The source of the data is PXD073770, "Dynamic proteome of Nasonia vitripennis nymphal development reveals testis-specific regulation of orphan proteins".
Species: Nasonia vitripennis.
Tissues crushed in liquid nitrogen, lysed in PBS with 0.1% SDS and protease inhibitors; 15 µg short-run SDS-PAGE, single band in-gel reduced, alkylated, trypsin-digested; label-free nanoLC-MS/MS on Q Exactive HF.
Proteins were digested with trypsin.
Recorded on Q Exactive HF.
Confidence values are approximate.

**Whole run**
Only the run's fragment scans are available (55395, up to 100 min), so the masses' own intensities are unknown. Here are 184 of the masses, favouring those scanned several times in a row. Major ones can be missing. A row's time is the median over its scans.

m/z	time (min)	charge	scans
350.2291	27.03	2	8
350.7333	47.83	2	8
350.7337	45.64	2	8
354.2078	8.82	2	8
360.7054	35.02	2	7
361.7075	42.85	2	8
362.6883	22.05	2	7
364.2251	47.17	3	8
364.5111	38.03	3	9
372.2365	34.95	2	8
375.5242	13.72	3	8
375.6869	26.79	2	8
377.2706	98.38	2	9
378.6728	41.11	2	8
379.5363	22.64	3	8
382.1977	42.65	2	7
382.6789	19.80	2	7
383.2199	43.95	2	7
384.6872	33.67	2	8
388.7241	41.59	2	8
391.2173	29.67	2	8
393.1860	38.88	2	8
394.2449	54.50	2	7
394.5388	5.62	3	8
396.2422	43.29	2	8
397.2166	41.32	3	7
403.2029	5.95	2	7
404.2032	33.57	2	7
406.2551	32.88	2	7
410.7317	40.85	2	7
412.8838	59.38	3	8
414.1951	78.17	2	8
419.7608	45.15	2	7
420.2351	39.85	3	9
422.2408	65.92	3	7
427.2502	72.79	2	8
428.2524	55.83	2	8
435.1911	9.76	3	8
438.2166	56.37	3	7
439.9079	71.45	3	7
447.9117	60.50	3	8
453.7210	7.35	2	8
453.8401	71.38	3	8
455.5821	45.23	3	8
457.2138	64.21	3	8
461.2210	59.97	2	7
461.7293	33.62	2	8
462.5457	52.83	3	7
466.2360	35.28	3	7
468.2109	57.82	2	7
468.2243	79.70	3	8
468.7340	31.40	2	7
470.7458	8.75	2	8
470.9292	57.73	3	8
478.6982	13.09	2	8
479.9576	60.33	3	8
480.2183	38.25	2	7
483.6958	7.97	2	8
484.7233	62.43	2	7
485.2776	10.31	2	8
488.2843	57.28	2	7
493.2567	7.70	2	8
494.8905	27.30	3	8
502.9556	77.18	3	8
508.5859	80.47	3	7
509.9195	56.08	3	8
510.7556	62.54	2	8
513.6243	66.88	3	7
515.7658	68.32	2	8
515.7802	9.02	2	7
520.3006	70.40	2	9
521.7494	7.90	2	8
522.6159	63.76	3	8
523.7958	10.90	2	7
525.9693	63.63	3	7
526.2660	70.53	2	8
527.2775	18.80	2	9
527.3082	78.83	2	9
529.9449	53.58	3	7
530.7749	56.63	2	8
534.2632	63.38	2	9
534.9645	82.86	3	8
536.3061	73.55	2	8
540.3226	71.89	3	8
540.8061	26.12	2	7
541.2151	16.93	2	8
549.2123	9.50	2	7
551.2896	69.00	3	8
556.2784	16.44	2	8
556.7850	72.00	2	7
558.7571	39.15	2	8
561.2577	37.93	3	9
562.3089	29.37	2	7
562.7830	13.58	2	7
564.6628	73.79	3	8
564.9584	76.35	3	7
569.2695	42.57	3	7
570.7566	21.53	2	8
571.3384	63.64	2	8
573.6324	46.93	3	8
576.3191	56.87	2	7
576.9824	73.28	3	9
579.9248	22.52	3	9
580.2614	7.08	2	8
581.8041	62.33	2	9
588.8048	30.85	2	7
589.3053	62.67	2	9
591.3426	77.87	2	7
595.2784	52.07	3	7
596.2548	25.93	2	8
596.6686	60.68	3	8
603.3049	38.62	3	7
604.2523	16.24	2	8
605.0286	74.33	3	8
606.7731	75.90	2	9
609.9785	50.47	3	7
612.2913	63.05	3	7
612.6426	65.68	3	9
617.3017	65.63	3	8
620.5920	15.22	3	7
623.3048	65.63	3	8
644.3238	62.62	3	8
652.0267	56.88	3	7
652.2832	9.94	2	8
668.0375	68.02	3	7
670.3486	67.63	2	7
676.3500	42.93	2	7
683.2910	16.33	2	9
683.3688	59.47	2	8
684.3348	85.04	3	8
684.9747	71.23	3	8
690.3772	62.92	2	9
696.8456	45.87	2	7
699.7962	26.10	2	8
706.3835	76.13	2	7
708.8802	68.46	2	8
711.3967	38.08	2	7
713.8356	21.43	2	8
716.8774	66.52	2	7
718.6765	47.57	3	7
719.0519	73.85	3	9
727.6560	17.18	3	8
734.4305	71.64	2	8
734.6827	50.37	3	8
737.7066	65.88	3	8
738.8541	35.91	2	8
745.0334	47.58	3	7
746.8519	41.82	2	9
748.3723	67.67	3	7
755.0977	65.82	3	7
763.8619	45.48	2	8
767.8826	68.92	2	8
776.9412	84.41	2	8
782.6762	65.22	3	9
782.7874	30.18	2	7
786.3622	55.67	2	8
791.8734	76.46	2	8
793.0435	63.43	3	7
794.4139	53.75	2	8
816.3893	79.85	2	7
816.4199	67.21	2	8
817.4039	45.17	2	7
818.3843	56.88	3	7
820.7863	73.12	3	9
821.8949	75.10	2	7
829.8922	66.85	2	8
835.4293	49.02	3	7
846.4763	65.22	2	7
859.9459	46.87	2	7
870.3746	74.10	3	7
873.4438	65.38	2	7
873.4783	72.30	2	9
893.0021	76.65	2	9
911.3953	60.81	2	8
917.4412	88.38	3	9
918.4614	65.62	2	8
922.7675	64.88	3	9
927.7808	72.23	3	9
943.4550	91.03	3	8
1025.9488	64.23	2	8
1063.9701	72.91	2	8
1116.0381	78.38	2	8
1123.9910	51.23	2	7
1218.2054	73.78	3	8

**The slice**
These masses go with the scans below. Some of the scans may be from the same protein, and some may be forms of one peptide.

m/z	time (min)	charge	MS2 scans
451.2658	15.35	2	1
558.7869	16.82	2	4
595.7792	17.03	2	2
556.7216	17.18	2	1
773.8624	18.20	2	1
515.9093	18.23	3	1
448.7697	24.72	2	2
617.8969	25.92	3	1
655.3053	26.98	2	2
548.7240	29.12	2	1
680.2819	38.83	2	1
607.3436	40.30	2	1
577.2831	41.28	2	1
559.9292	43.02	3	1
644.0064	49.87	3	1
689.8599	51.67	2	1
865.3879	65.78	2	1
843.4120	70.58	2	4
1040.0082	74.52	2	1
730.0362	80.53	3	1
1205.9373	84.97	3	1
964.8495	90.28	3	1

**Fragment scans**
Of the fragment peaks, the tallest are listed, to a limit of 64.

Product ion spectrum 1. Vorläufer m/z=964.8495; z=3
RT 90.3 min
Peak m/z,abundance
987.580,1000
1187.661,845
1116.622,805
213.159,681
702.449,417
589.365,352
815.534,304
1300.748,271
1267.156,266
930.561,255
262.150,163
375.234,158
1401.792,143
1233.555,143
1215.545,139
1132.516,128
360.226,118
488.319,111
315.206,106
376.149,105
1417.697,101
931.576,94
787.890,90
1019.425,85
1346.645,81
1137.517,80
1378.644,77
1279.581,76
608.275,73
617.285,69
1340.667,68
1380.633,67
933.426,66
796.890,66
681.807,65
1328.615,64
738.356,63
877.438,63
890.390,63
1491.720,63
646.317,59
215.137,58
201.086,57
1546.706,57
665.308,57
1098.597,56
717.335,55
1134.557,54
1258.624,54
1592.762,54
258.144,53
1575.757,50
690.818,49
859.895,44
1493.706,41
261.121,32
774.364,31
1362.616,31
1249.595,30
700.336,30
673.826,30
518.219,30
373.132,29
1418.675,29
Best hit: VLFPYDAAKEDELTLAEGDIITLLSR
Confidence: very strong
Marked peaks: 987.580 y9, 1187.661 y11, 1116.622 y10, 213.159 b2, 702.449 y6, 589.365 y5, 815.534 y7, 1300.748 y12, 1267.156 y23++, 930.561 y8, 262.150 y2, 375.234 y3, 1401.792 y13, 360.226 b3, 488.319 y4, 376.149 internal PYD, 787.890 b14-H2O++, 1378.644 b12, 1340.667 y24++, 796.890 b14++, 877.438 b8, 1491.720 b13, 646.317 internal PYDAAK, 215.137 internal LT, 201.086 internal AE, 1098.597 y10-H2O, 1258.624 y23-NH3++, 1592.762 b14, 258.144 internal KE, 1575.757 b14-NH3, 261.121 internal PY, 1249.595 b11, 518.219 internal PYDAA, 373.132 internal AEGD

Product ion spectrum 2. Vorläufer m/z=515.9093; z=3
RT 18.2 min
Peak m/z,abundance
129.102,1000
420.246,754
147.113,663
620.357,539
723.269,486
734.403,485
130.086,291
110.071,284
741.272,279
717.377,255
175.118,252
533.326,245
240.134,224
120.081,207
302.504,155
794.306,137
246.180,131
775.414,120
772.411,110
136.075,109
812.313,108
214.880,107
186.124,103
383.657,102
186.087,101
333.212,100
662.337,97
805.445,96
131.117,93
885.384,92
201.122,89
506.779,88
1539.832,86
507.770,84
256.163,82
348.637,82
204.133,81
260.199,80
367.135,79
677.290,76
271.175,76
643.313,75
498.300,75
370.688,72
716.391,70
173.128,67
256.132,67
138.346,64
Best hit: NDHTDGTANSISSVK
Confidence: very strong
Marked peaks: 129.102 y1-H2O, 420.246 y4, 147.113 y1, 620.357 y6, 723.269 b7-H2O, 734.403 y7, 130.086 y1-NH3, 110.071 Imm-H, 741.272 b7, 717.377 y7-NH3, 533.326 y5, 794.306 b8-H2O, 246.180 y2, 812.313 b8, 186.087 internal AN, 333.212 y3, 805.445 y8, 201.122 internal SI, 367.135 b3, 716.391 y7-H2O, 173.128 internal SI-CO

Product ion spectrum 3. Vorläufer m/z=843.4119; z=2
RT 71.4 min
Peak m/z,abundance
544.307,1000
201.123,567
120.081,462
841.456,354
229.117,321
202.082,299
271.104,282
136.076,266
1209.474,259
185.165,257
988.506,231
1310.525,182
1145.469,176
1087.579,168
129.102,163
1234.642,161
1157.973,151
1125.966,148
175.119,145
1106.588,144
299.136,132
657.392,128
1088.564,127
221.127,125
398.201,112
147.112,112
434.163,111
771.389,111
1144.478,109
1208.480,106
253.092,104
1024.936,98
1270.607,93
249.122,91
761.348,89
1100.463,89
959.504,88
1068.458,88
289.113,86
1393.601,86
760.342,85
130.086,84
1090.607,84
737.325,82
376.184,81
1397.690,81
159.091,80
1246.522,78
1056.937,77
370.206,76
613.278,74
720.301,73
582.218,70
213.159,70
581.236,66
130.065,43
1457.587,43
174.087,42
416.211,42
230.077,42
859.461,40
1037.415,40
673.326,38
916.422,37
Best hit: unidentified

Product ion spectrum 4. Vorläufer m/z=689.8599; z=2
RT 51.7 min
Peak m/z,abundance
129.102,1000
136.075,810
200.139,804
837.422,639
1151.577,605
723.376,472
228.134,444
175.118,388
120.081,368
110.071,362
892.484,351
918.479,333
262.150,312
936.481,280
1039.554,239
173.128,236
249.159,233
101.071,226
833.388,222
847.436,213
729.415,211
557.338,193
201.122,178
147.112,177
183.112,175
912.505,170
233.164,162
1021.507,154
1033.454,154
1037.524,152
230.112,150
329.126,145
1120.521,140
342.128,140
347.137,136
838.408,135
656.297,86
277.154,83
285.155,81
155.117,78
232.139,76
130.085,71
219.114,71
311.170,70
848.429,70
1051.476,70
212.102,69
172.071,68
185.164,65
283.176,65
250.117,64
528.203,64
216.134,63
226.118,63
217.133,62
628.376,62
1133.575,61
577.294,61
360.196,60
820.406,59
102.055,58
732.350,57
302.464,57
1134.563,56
Best hit: NLGGTVFNSSNIR
Confidence: very strong
Marked peaks: 200.139 a2, 837.422 y7, 1151.577 y11, 228.134 b2, 175.118 y1, 120.081 Imm-F, 918.479 y8-H2O, 936.481 y8, 285.155 b3, 1133.575 y11-H2O

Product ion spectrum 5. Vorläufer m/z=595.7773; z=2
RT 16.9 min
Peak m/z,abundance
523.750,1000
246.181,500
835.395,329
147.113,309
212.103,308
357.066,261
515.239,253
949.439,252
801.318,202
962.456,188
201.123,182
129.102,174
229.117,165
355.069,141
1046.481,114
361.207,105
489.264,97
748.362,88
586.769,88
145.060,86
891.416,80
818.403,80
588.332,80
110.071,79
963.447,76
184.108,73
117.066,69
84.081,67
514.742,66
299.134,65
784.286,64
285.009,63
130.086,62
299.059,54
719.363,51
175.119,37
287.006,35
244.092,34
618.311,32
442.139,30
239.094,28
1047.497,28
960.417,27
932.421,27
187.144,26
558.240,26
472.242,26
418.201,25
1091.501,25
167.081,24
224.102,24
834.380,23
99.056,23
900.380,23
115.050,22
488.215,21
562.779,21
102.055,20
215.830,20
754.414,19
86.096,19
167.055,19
Best hit: GSPNSC(+57.02)VQDVK
Confidence: very strong
Marked peaks: 523.750 y9++, 246.181 y2, 835.395 y7, 147.113 y1, 212.103 internal PN, 515.239 y9-NH3++, 949.439 y8, 129.102 y1-H2O, 1046.481 y9, 361.207 y3, 489.264 y4, 748.362 y6, 586.769 p-H2O++, 145.060 b2, 588.332 y5, 184.108 internal PN-CO, 117.066 a2, 84.081 Imm-K-NH3, 514.742 y9-H2O++, 299.134 internal SPN, 130.086 y1-NH3, 244.092 internal QD, 472.242 y4-NH3, 418.201 y7++, 224.102 b3-H2O

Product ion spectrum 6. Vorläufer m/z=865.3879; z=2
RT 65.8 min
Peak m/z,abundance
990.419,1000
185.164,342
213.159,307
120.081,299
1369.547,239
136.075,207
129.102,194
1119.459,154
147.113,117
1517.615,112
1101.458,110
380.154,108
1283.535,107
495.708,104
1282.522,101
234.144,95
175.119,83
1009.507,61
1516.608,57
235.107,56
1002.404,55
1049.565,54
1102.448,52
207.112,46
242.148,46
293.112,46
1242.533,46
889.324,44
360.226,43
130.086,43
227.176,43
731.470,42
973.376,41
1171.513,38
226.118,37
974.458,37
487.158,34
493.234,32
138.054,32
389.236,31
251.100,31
Best hit: VLFSYEPC(+57.02)NDDELK isolated at M+1
Confidence: strong
Marked peaks: 990.419 y8, 185.164 a2, 213.159 b2, 120.081 Imm-F, 1369.547 y11, 136.075 Imm-Y, 129.102 y1-H2O, 1119.459 y9, 147.113 y1, 1517.615 y12 isotope, 1101.458 y9-H2O, 1283.535 y10 isotope, 495.708 y8++, 1282.522 y10, 1516.608 y12, 235.107 internal FS, 1102.448 y9-NH3, 207.112 internal FS-CO, 293.112 internal YE, 360.226 b3, 130.086 y1-NH3, 973.376 y8-NH3, 487.158 internal PC(+57.02)ND, 389.236 y3, 251.100 internal SY

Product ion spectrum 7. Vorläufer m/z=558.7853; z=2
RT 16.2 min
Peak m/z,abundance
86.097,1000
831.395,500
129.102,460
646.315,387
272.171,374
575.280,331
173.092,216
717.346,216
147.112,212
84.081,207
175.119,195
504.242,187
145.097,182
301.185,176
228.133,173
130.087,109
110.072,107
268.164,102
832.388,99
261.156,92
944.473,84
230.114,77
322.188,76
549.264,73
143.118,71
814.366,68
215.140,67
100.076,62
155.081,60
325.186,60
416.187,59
Best hit: ATINAAAGADNK
Confidence: very strong
Marked peaks: 86.097 Imm-L/I, 831.395 y9, 129.102 y1-H2O, 646.315 y7, 575.280 y6, 173.092 b2, 717.346 y8, 147.112 y1, 84.081 Imm-K-NH3, 504.242 y5, 145.097 a2, 228.133 internal IN, 130.087 y1-NH3, 268.164 b3-H2O, 261.156 y2, 944.473 y10, 814.366 y9-NH3, 215.140 internal TI, 155.081 b2-H2O

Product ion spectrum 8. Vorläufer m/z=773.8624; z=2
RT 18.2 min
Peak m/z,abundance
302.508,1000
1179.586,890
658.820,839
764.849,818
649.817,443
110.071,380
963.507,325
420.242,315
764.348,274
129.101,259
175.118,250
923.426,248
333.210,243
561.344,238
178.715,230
Best hit: NDHTDGTANSISSVK isolated at M+1
Confidence: strong
Marked peaks: 1179.586 y12, 658.820 y13++, 764.849 p-H2O++ isotope, 649.817 y13-H2O++, 110.071 Imm-H, 963.507 y10, 420.242 y4, 764.348 p-H2O++, 129.101 y1-H2O, 333.210 y3

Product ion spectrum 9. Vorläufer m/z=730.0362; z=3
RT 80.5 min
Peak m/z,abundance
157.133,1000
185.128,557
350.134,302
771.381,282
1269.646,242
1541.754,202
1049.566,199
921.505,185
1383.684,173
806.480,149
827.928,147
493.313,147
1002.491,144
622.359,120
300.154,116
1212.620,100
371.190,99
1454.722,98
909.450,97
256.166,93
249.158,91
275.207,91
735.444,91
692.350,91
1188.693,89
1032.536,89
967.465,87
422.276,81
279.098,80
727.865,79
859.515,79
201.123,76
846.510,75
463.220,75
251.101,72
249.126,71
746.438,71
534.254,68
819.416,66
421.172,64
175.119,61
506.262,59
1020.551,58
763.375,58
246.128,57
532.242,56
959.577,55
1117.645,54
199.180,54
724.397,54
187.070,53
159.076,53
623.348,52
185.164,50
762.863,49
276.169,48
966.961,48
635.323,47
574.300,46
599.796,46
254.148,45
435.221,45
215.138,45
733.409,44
Best hit: AIADYLSANGYQDALEAFKK
Confidence: very strong
Marked peaks: 157.133 a2, 185.128 b2, 350.134 internal ADY, 771.381 y14++, 1269.646 y11, 1541.754 y14, 1049.566 y9, 921.505 y8, 1383.684 y12, 806.480 y7, 827.928 y15++, 493.313 y4, 1002.491 y18++, 622.359 y5, 300.154 internal IAD, 1212.620 y10, 371.190 b4, 1454.722 y13, 909.450 y16++, 256.166 b3, 275.207 y2, 735.444 y6, 692.350 y12++, 1032.536 y9-NH3, 967.465 y17++ isotope, 422.276 y3, 279.098 internal DY, 727.865 y13++, 201.123 internal LS, 463.220 internal IADY, 251.101 internal DY-CO, 534.254 b5, 819.416 y15-NH3++, 506.262 a5, 187.070 internal AD, 159.076 internal SA, 762.863 y14-NH3++, 276.169 internal FK, 966.961 y17++, 635.323 y11++, 435.221 internal YLSA

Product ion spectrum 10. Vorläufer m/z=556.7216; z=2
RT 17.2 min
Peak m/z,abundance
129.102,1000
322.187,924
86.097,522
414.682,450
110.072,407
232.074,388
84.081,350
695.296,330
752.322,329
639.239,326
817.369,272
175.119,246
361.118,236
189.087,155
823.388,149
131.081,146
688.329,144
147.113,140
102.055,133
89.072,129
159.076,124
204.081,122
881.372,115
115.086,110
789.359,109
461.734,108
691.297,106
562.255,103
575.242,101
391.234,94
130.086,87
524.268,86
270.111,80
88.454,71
Best hit: AC(+57.02)ELSDM(+15.99)DR
Confidence: very strong
Marked peaks: 86.097 Imm-L/I, 232.074 b2, 752.322 y6, 639.239 y5, 817.369 y7-CH4SO, 175.119 y1, 361.118 b3, 688.329 y6-CH4SO, 102.055 Imm-E, 204.081 a2, 881.372 y7, 575.242 y5-CH4SO

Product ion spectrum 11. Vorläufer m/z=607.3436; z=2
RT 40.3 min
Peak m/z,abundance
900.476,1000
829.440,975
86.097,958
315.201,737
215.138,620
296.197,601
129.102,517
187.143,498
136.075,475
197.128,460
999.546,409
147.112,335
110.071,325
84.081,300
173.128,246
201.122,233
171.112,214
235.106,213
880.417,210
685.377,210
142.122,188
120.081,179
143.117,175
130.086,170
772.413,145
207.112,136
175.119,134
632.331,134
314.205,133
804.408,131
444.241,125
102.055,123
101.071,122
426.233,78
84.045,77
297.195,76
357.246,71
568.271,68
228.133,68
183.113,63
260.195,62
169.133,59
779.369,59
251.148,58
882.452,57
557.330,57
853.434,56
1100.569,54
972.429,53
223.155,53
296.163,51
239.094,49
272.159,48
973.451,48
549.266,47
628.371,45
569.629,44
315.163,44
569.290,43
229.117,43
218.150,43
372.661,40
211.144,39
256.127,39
Best hit: LTVAGSGALEPAK
Confidence: very strong
Marked peaks: 900.476 y10, 829.440 y9, 86.097 Imm-L/I, 315.201 y3, 215.138 b2, 296.197 b3-H2O, 129.102 y1-H2O, 187.143 a2, 197.128 b2-H2O, 999.546 y11, 147.112 y1, 84.081 Imm-K-NH3, 201.122 y2-NH3, 171.112 internal VA, 685.377 y7, 143.117 internal VA-CO, 130.086 y1-NH3, 772.413 y8, 314.205 b3, 444.241 y4, 102.055 Imm-E, 426.233 y4-H2O, 84.045 Imm-E-H2O, 228.133 internal VAG, 882.452 y10-H2O, 557.330 y5, 272.159 internal TVA, 628.371 y6, 315.163 internal VAGS, 218.150 y2

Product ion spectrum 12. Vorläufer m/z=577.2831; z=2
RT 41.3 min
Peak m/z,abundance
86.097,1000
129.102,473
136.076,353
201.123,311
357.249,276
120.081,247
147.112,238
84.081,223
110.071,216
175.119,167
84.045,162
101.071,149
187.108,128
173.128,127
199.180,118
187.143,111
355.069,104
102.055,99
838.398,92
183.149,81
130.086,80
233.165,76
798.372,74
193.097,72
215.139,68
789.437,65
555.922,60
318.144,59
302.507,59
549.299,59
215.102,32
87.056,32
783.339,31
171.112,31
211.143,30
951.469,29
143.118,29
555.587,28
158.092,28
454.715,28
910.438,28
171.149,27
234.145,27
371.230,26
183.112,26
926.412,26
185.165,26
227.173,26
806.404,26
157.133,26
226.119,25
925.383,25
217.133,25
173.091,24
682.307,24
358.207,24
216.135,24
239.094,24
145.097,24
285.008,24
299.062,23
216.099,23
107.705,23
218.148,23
Best hit: no peptide assigned

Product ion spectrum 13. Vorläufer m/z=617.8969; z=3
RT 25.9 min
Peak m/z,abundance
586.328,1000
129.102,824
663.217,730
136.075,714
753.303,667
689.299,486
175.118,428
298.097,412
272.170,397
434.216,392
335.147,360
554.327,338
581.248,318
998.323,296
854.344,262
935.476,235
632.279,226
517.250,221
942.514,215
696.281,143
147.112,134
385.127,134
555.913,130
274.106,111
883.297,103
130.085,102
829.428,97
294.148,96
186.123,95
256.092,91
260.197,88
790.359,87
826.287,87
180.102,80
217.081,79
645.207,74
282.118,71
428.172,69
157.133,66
Best hit: C(+57.02)HSYDYGDTGDM(+15.99)VC(+57.02)R
Confidence: very strong
Marked peaks: 663.217 b5, 136.075 Imm-Y, 753.303 y6, 689.299 y6-CH4SO, 175.118 y1, 298.097 b2, 434.216 y3, 335.147 y2, 581.248 y4, 998.323 b8, 854.344 y7, 632.279 y5-CH4SO, 517.250 y4-CH4SO, 696.281 y5, 385.127 b3, 883.297 b7, 826.287 b6, 217.081 internal DT, 645.207 b5-H2O

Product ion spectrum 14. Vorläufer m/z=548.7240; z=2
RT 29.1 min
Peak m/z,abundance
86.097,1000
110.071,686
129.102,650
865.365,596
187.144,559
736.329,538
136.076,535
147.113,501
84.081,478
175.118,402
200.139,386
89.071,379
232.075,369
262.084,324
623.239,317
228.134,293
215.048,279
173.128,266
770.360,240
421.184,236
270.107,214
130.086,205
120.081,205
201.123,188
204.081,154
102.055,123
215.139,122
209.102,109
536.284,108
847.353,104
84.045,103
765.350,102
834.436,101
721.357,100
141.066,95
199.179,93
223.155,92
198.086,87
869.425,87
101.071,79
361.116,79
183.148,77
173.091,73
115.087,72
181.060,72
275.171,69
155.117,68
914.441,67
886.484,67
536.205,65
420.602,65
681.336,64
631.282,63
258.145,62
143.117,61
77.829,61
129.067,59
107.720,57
Relative to scan 10, this peptide measures about 16.00 Da lighter. Shared peaks include scan 10's b2, b3 and y1. Shifted by that mass: scan 10's y5 to 623.239, y6 to 736.329, y7 to 865.365.
Best hit: AC(+57.02)ELSDMDR
Confidence: very strong
Marked peaks: 86.097 Imm-L/I, 865.365 y7, 736.329 y6, 175.118 y1, 232.075 b2, 623.239 y5, 421.184 y3, 204.081 a2, 102.055 Imm-E, 847.353 y7-H2O, 84.045 Imm-E-H2O, 361.116 b3, 536.205 y4

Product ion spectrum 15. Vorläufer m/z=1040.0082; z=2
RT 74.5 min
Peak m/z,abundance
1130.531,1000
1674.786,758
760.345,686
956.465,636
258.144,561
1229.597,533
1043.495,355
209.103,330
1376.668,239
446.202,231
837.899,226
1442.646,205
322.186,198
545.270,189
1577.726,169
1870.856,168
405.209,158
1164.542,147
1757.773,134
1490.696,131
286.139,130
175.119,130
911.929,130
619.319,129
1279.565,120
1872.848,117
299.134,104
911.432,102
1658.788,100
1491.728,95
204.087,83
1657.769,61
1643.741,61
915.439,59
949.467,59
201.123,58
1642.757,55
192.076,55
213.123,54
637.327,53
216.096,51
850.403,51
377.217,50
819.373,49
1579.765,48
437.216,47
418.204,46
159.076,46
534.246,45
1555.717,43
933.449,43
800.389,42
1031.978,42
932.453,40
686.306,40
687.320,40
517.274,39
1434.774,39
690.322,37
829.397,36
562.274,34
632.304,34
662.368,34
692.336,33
Best hit: TGVFPSNFVSSPVPEETER
Confidence: very strong
Marked peaks: 1130.531 y10, 1674.786 b16, 760.345 y6, 956.465 y8, 258.144 b3, 1229.597 y11, 1043.495 y9, 1376.668 y12, 446.202 internal FPSN, 837.899 y15++, 545.270 internal PSNFV, 1577.726 y14, 405.209 b4, 1490.696 y13, 175.119 y1, 911.929 y16++ isotope, 299.134 internal PSN, 911.432 y16++, 1657.769 b16-NH3, 949.467 b9, 850.403 b8, 377.217 a4, 159.076 b2, 534.246 y4, 933.449 b9-NH3 isotope, 932.453 b9-NH3, 686.306 b7-NH3, 829.397 y15-NH3++, 632.304 internal PSNFVS

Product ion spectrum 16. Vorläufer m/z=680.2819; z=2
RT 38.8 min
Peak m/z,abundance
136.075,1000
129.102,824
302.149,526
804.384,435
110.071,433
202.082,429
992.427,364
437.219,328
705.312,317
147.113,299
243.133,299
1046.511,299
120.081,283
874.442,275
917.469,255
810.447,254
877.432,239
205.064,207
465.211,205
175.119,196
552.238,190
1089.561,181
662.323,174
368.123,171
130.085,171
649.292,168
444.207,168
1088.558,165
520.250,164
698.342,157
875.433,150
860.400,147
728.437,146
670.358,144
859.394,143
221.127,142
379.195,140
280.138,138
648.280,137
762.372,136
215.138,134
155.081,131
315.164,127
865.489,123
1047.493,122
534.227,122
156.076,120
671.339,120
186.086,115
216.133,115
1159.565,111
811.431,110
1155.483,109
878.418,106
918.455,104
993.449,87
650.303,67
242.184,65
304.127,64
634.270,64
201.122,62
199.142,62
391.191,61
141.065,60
Best hit: M(+15.99)GYDDLEC(+57.02)NVK
Confidence: very strong
Marked peaks: 136.075 Imm-Y, 129.102 y1-H2O, 992.427 y8, 147.113 y1, 205.064 b2, 368.123 b3, 130.085 y1-NH3, 649.292 y5, 520.250 y4, 860.400 y7-H2O isotope, 859.394 y7-H2O, 648.280 p-CH4SO++, 762.372 y6, 1155.483 y9, 304.127 b3-CH4SO, 141.065 b2-CH4SO
Probably co-isolated: SNIEIVAQDSER (2+, m/z 680.84): 175.119 y1, 202.082 b2, 315.164 b3, 391.191 y3, 444.207 b4, 634.270 y5, 705.312 y6

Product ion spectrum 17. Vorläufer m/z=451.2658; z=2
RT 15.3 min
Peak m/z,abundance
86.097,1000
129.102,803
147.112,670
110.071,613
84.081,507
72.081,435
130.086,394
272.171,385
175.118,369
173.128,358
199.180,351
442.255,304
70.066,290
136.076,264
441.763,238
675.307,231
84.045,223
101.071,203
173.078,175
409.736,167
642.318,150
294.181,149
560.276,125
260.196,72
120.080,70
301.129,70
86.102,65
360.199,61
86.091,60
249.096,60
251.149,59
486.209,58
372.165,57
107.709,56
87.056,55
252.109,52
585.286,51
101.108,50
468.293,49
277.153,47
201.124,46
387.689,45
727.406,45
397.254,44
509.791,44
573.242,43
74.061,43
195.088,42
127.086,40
Best hit: no reliable match

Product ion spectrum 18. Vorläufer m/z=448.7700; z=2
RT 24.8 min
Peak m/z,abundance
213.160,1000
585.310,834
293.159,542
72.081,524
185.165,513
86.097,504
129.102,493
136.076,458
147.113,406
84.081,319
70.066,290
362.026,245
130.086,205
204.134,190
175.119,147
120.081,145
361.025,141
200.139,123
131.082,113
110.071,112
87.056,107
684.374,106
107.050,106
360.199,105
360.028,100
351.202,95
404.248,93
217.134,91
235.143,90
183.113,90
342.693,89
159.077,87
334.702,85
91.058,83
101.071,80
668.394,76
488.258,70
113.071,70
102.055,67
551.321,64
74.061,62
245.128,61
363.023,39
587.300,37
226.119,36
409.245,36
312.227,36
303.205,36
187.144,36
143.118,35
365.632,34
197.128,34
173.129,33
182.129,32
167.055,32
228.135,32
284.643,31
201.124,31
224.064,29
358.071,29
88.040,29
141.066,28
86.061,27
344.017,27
Best hit: VLVPQGGAR
Confidence: very strong
Marked peaks: 213.160 b2, 585.310 y6, 293.159 y6++, 72.081 Imm-V, 185.165 a2, 86.097 Imm-L/I, 70.066 Imm-P, 175.119 y1, 684.374 y7, 360.199 y4, 342.693 y7++, 101.071 Imm-Q, 488.258 y5, 226.119 internal PQ, 312.227 b3, 197.128 internal VP, 284.643 y6-NH3++

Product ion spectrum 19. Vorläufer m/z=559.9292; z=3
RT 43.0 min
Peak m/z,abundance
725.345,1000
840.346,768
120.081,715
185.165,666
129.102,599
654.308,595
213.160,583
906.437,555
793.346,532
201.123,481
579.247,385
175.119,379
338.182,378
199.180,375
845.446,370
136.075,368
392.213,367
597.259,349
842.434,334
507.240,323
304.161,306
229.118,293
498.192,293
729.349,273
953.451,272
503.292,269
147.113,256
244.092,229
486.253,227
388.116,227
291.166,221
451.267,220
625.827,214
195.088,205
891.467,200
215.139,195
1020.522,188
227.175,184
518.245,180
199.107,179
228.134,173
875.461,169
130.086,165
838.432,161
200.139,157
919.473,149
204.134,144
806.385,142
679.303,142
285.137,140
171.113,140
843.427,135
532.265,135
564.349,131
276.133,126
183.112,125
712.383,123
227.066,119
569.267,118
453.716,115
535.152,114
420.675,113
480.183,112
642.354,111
Best hit: GHTDSVQDIAFDTSGK
Confidence: very strong
Marked peaks: 725.345 y7, 840.346 b8, 120.081 Imm-F, 129.102 y1-H2O, 654.308 y6, 579.247 b6-H2O, 392.213 y4, 597.259 b6, 507.240 y5, 498.192 b5, 147.113 y1, 291.166 y3, 195.088 b2, 130.086 y1-NH3, 838.432 y8, 204.134 y2, 569.267 a6, 420.675 b8++, 480.183 b5-H2O

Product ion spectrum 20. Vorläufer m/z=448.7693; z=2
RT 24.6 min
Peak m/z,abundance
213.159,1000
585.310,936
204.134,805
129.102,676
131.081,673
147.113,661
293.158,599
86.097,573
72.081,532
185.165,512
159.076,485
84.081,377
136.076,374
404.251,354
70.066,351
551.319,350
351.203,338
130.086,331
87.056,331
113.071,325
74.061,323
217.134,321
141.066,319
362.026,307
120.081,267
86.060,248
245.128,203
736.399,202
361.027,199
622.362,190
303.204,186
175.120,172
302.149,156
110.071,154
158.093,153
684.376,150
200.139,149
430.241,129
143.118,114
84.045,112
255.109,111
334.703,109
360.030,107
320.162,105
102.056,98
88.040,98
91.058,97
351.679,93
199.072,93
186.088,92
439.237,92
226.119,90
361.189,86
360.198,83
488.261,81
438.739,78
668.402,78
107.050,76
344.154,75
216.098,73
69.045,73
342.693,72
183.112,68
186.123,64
The same precursor as scan 18 and at about the same time. Recurring here: scan 18's b2, y1, y4, y5, y6, y6++, y7 and y7++.
Best hit: VLVPQGGAR
Confidence: very strong
Marked peaks: 213.159 b2, 585.310 y6, 293.158 y6++, 86.097 Imm-L/I, 72.081 Imm-V, 185.165 a2, 70.066 Imm-P, 175.120 y1, 158.093 y1-NH3, 684.376 y7, 84.045 Imm-Q-NH3, 186.088 internal GGA, 360.198 y4, 488.261 y5, 342.693 y7++

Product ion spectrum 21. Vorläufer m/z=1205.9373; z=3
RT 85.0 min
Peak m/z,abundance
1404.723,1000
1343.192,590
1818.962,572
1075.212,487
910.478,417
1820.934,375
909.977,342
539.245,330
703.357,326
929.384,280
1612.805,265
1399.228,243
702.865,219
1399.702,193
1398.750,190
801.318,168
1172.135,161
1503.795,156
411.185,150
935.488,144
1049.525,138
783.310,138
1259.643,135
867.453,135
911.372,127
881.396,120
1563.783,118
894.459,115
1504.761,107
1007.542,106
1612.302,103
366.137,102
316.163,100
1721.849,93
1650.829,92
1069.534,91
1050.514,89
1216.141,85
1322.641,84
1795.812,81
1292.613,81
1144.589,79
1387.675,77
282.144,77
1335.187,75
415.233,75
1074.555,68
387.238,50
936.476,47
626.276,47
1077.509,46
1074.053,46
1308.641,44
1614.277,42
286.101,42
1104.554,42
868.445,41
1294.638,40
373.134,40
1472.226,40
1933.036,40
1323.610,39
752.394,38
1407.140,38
Best hit: SESSPPSEQPASSPVTNLPAFVPYHLYSQLLDR isolated at M+2
Confidence: strong
Marked peaks: 1404.723 y11, 1343.192 y24++, 1818.962 y15, 910.478 y15++ isotope, 909.977 y15++, 539.245 internal PPSEQ, 929.384 b9, 1612.805 y29++ isotope, 702.865 y11++, 801.318 b8, 1172.135 y20++, 1503.795 y12, 411.185 internal PPSE, 783.310 b8-H2O, 911.372 b9-H2O, 1563.783 y28++, 894.459 y7, 1007.542 y8, 1612.302 y29++, 316.163 internal PAF, 1650.829 y13, 1795.812 b18, 1144.589 y9, 1387.675 y11-NH3, 282.144 internal SPP, 415.233 internal PAFV, 1074.555 y18++ isotope, 1074.053 y18++, 286.101 b3-H2O, 373.134 b4-H2O, 752.394 y12++

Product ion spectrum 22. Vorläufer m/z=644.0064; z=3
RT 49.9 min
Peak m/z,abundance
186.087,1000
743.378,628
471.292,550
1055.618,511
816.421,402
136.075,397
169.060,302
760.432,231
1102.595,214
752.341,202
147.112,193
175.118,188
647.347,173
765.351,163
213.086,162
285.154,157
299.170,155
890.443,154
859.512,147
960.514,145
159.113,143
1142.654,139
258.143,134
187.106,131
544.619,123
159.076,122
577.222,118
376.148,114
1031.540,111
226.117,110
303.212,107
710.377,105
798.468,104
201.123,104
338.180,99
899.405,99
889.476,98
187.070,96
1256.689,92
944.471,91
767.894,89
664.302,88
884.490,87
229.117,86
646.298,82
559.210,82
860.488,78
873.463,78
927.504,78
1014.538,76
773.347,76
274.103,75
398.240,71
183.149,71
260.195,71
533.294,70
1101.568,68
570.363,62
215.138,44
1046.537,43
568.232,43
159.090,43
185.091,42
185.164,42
Best hit: GQLPDYNSPVVLNTEKR
Confidence: very strong
Marked peaks: 186.087 b2, 1055.618 y9, 816.421 y14++, 136.075 Imm-Y, 169.060 b2-NH3, 760.432 y6, 175.118 y1, 647.347 y5, 213.086 internal PD, 299.170 b3, 1142.654 y10, 544.619 y14+++, 577.222 internal PDYNS, 376.148 internal PDY, 303.212 y2, 710.377 y12++, 1256.689 y11, 767.894 y13++, 533.294 y4, 185.091 internal SP
Probably co-isolated: SVAAAQMELVAAK (2+, m/z 644.85): 147.112 y1, 187.106 b2, 258.143 b3, 889.476 y8, 960.514 y9, 1102.595 y11

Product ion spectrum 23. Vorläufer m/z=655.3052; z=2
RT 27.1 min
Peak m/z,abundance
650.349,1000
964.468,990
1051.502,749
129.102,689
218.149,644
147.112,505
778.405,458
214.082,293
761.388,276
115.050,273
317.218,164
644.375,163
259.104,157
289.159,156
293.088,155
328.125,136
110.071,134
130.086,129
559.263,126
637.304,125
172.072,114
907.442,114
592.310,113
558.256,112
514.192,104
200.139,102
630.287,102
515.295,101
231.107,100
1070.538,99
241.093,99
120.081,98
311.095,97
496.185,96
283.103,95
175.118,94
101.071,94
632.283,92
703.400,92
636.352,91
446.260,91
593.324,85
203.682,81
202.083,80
Best hit: GGGSSGEQGFEVAK
Confidence: very strong
Marked peaks: 650.349 y6, 964.468 y9, 1051.502 y10, 129.102 y1-H2O, 218.149 y2, 147.112 y1, 778.405 y7, 761.388 y7-NH3, 115.050 b2, 317.218 y3, 259.104 b4, 328.125 b5-H2O, 130.086 y1-NH3, 172.072 b3, 907.442 y8, 514.192 b7-H2O, 200.139 y2-H2O, 231.107 a4, 241.093 b4-H2O, 120.081 Imm-F, 101.071 Imm-Q, 446.260 y4, 593.324 y5, 202.083 internal GGS

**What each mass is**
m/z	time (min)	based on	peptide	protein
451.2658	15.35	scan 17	unlabelled	-
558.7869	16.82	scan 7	ATINAAAGADNK	Lissencephaly-1 homolog (A0A7M7QWW2)
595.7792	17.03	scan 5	GSPNSC(+57.02)VQDVK	Uncharacterized protein (A0A7M7QY84)
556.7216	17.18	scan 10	AC(+57.02)ELSDM(+15.99)DR	Uncharacterized protein (A0A7M7QY84)
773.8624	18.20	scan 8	NDHTDGTANSISSVK isolated at M+1	SH3 domain-containing protein (A0A7M7LKL8)
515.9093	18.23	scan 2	NDHTDGTANSISSVK	SH3 domain-containing protein (A0A7M7LKL8)
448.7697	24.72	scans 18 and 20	VLVPQGGAR	SH3 domain-containing protein (A0A7M7LKL8)
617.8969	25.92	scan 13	C(+57.02)HSYDYGDTGDM(+15.99)VC(+57.02)R	Uncharacterized protein (A0A7M7QY84)
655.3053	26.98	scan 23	GGGSSGEQGFEVAK	Developmentally-regulated GTP-binding protein 1 (A0A7M7GD29)
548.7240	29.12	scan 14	AC(+57.02)ELSDMDR	Uncharacterized protein (A0A7M7QY84)
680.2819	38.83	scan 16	M(+15.99)GYDDLEC(+57.02)NVK	Uncharacterized protein (A0A7M7QY84)
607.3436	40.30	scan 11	LTVAGSGALEPAK	Uncharacterized protein (A0A7M7QY84)
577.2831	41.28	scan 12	unlabelled	-
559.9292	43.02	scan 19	GHTDSVQDIAFDTSGK	Lissencephaly-1 homolog (A0A7M7QWW2)
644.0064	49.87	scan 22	GQLPDYNSPVVLNTEKR	Developmentally-regulated GTP-binding protein 1 (A0A7M7GD29)
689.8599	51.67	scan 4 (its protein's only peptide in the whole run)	NLGGTVFNSSNIR	non-specific serine/threonine protein kinase (A0A7M7R230) (rests on one peptide)
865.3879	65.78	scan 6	VLFSYEPC(+57.02)NDDELK isolated at M+1	SH3 domain-containing protein (A0A7M7LKL8)
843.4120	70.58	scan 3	unlabelled	-
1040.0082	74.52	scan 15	TGVFPSNFVSSPVPEETER	SH3 domain-containing protein (A0A7M7LKL8)
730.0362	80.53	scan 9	AIADYLSANGYQDALEAFKK	Lissencephaly-1 homolog (A0A7M7QWW2)
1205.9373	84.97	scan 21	SESSPPSEQPASSPVTNLPAFVPYHLYSQLLDR isolated at M+2	SH3 domain-containing protein (A0A7M7LKL8)
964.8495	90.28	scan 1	VLFPYDAAKEDELTLAEGDIITLLSR	SH3 domain-containing protein (A0A7M7LKL8)

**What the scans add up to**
- Scans 1, 2, 6, 8, 15, 18, 20 and 21: 6 peptides of SH3 domain-containing protein (A0A7M7LKL8). These scans cover residues 54-62, 86-99, 125-143, 154-179, 210-224 and 464-496 of its 530 residues.
- Scans 5, 10, 11, 13, 14 and 16: 5 peptides of Uncharacterized protein (A0A7M7QY84). These scans cover residues 222-243, 297-311, 371-381 and 390-400 of its 734 residues.
- Scans 7, 9 and 19: 3 peptides of Lissencephaly-1 homolog (100113798, A0A7M7QWW2). These scans cover residues 16-35, 148-163 and 292-303 of its 410 residues.
- Scans 22 and 23: 2 peptides of Developmentally-regulated GTP-binding protein 1 (100114563, A0A7M7GD29). These scans cover residues 47-60 and 299-315 of its 367 residues.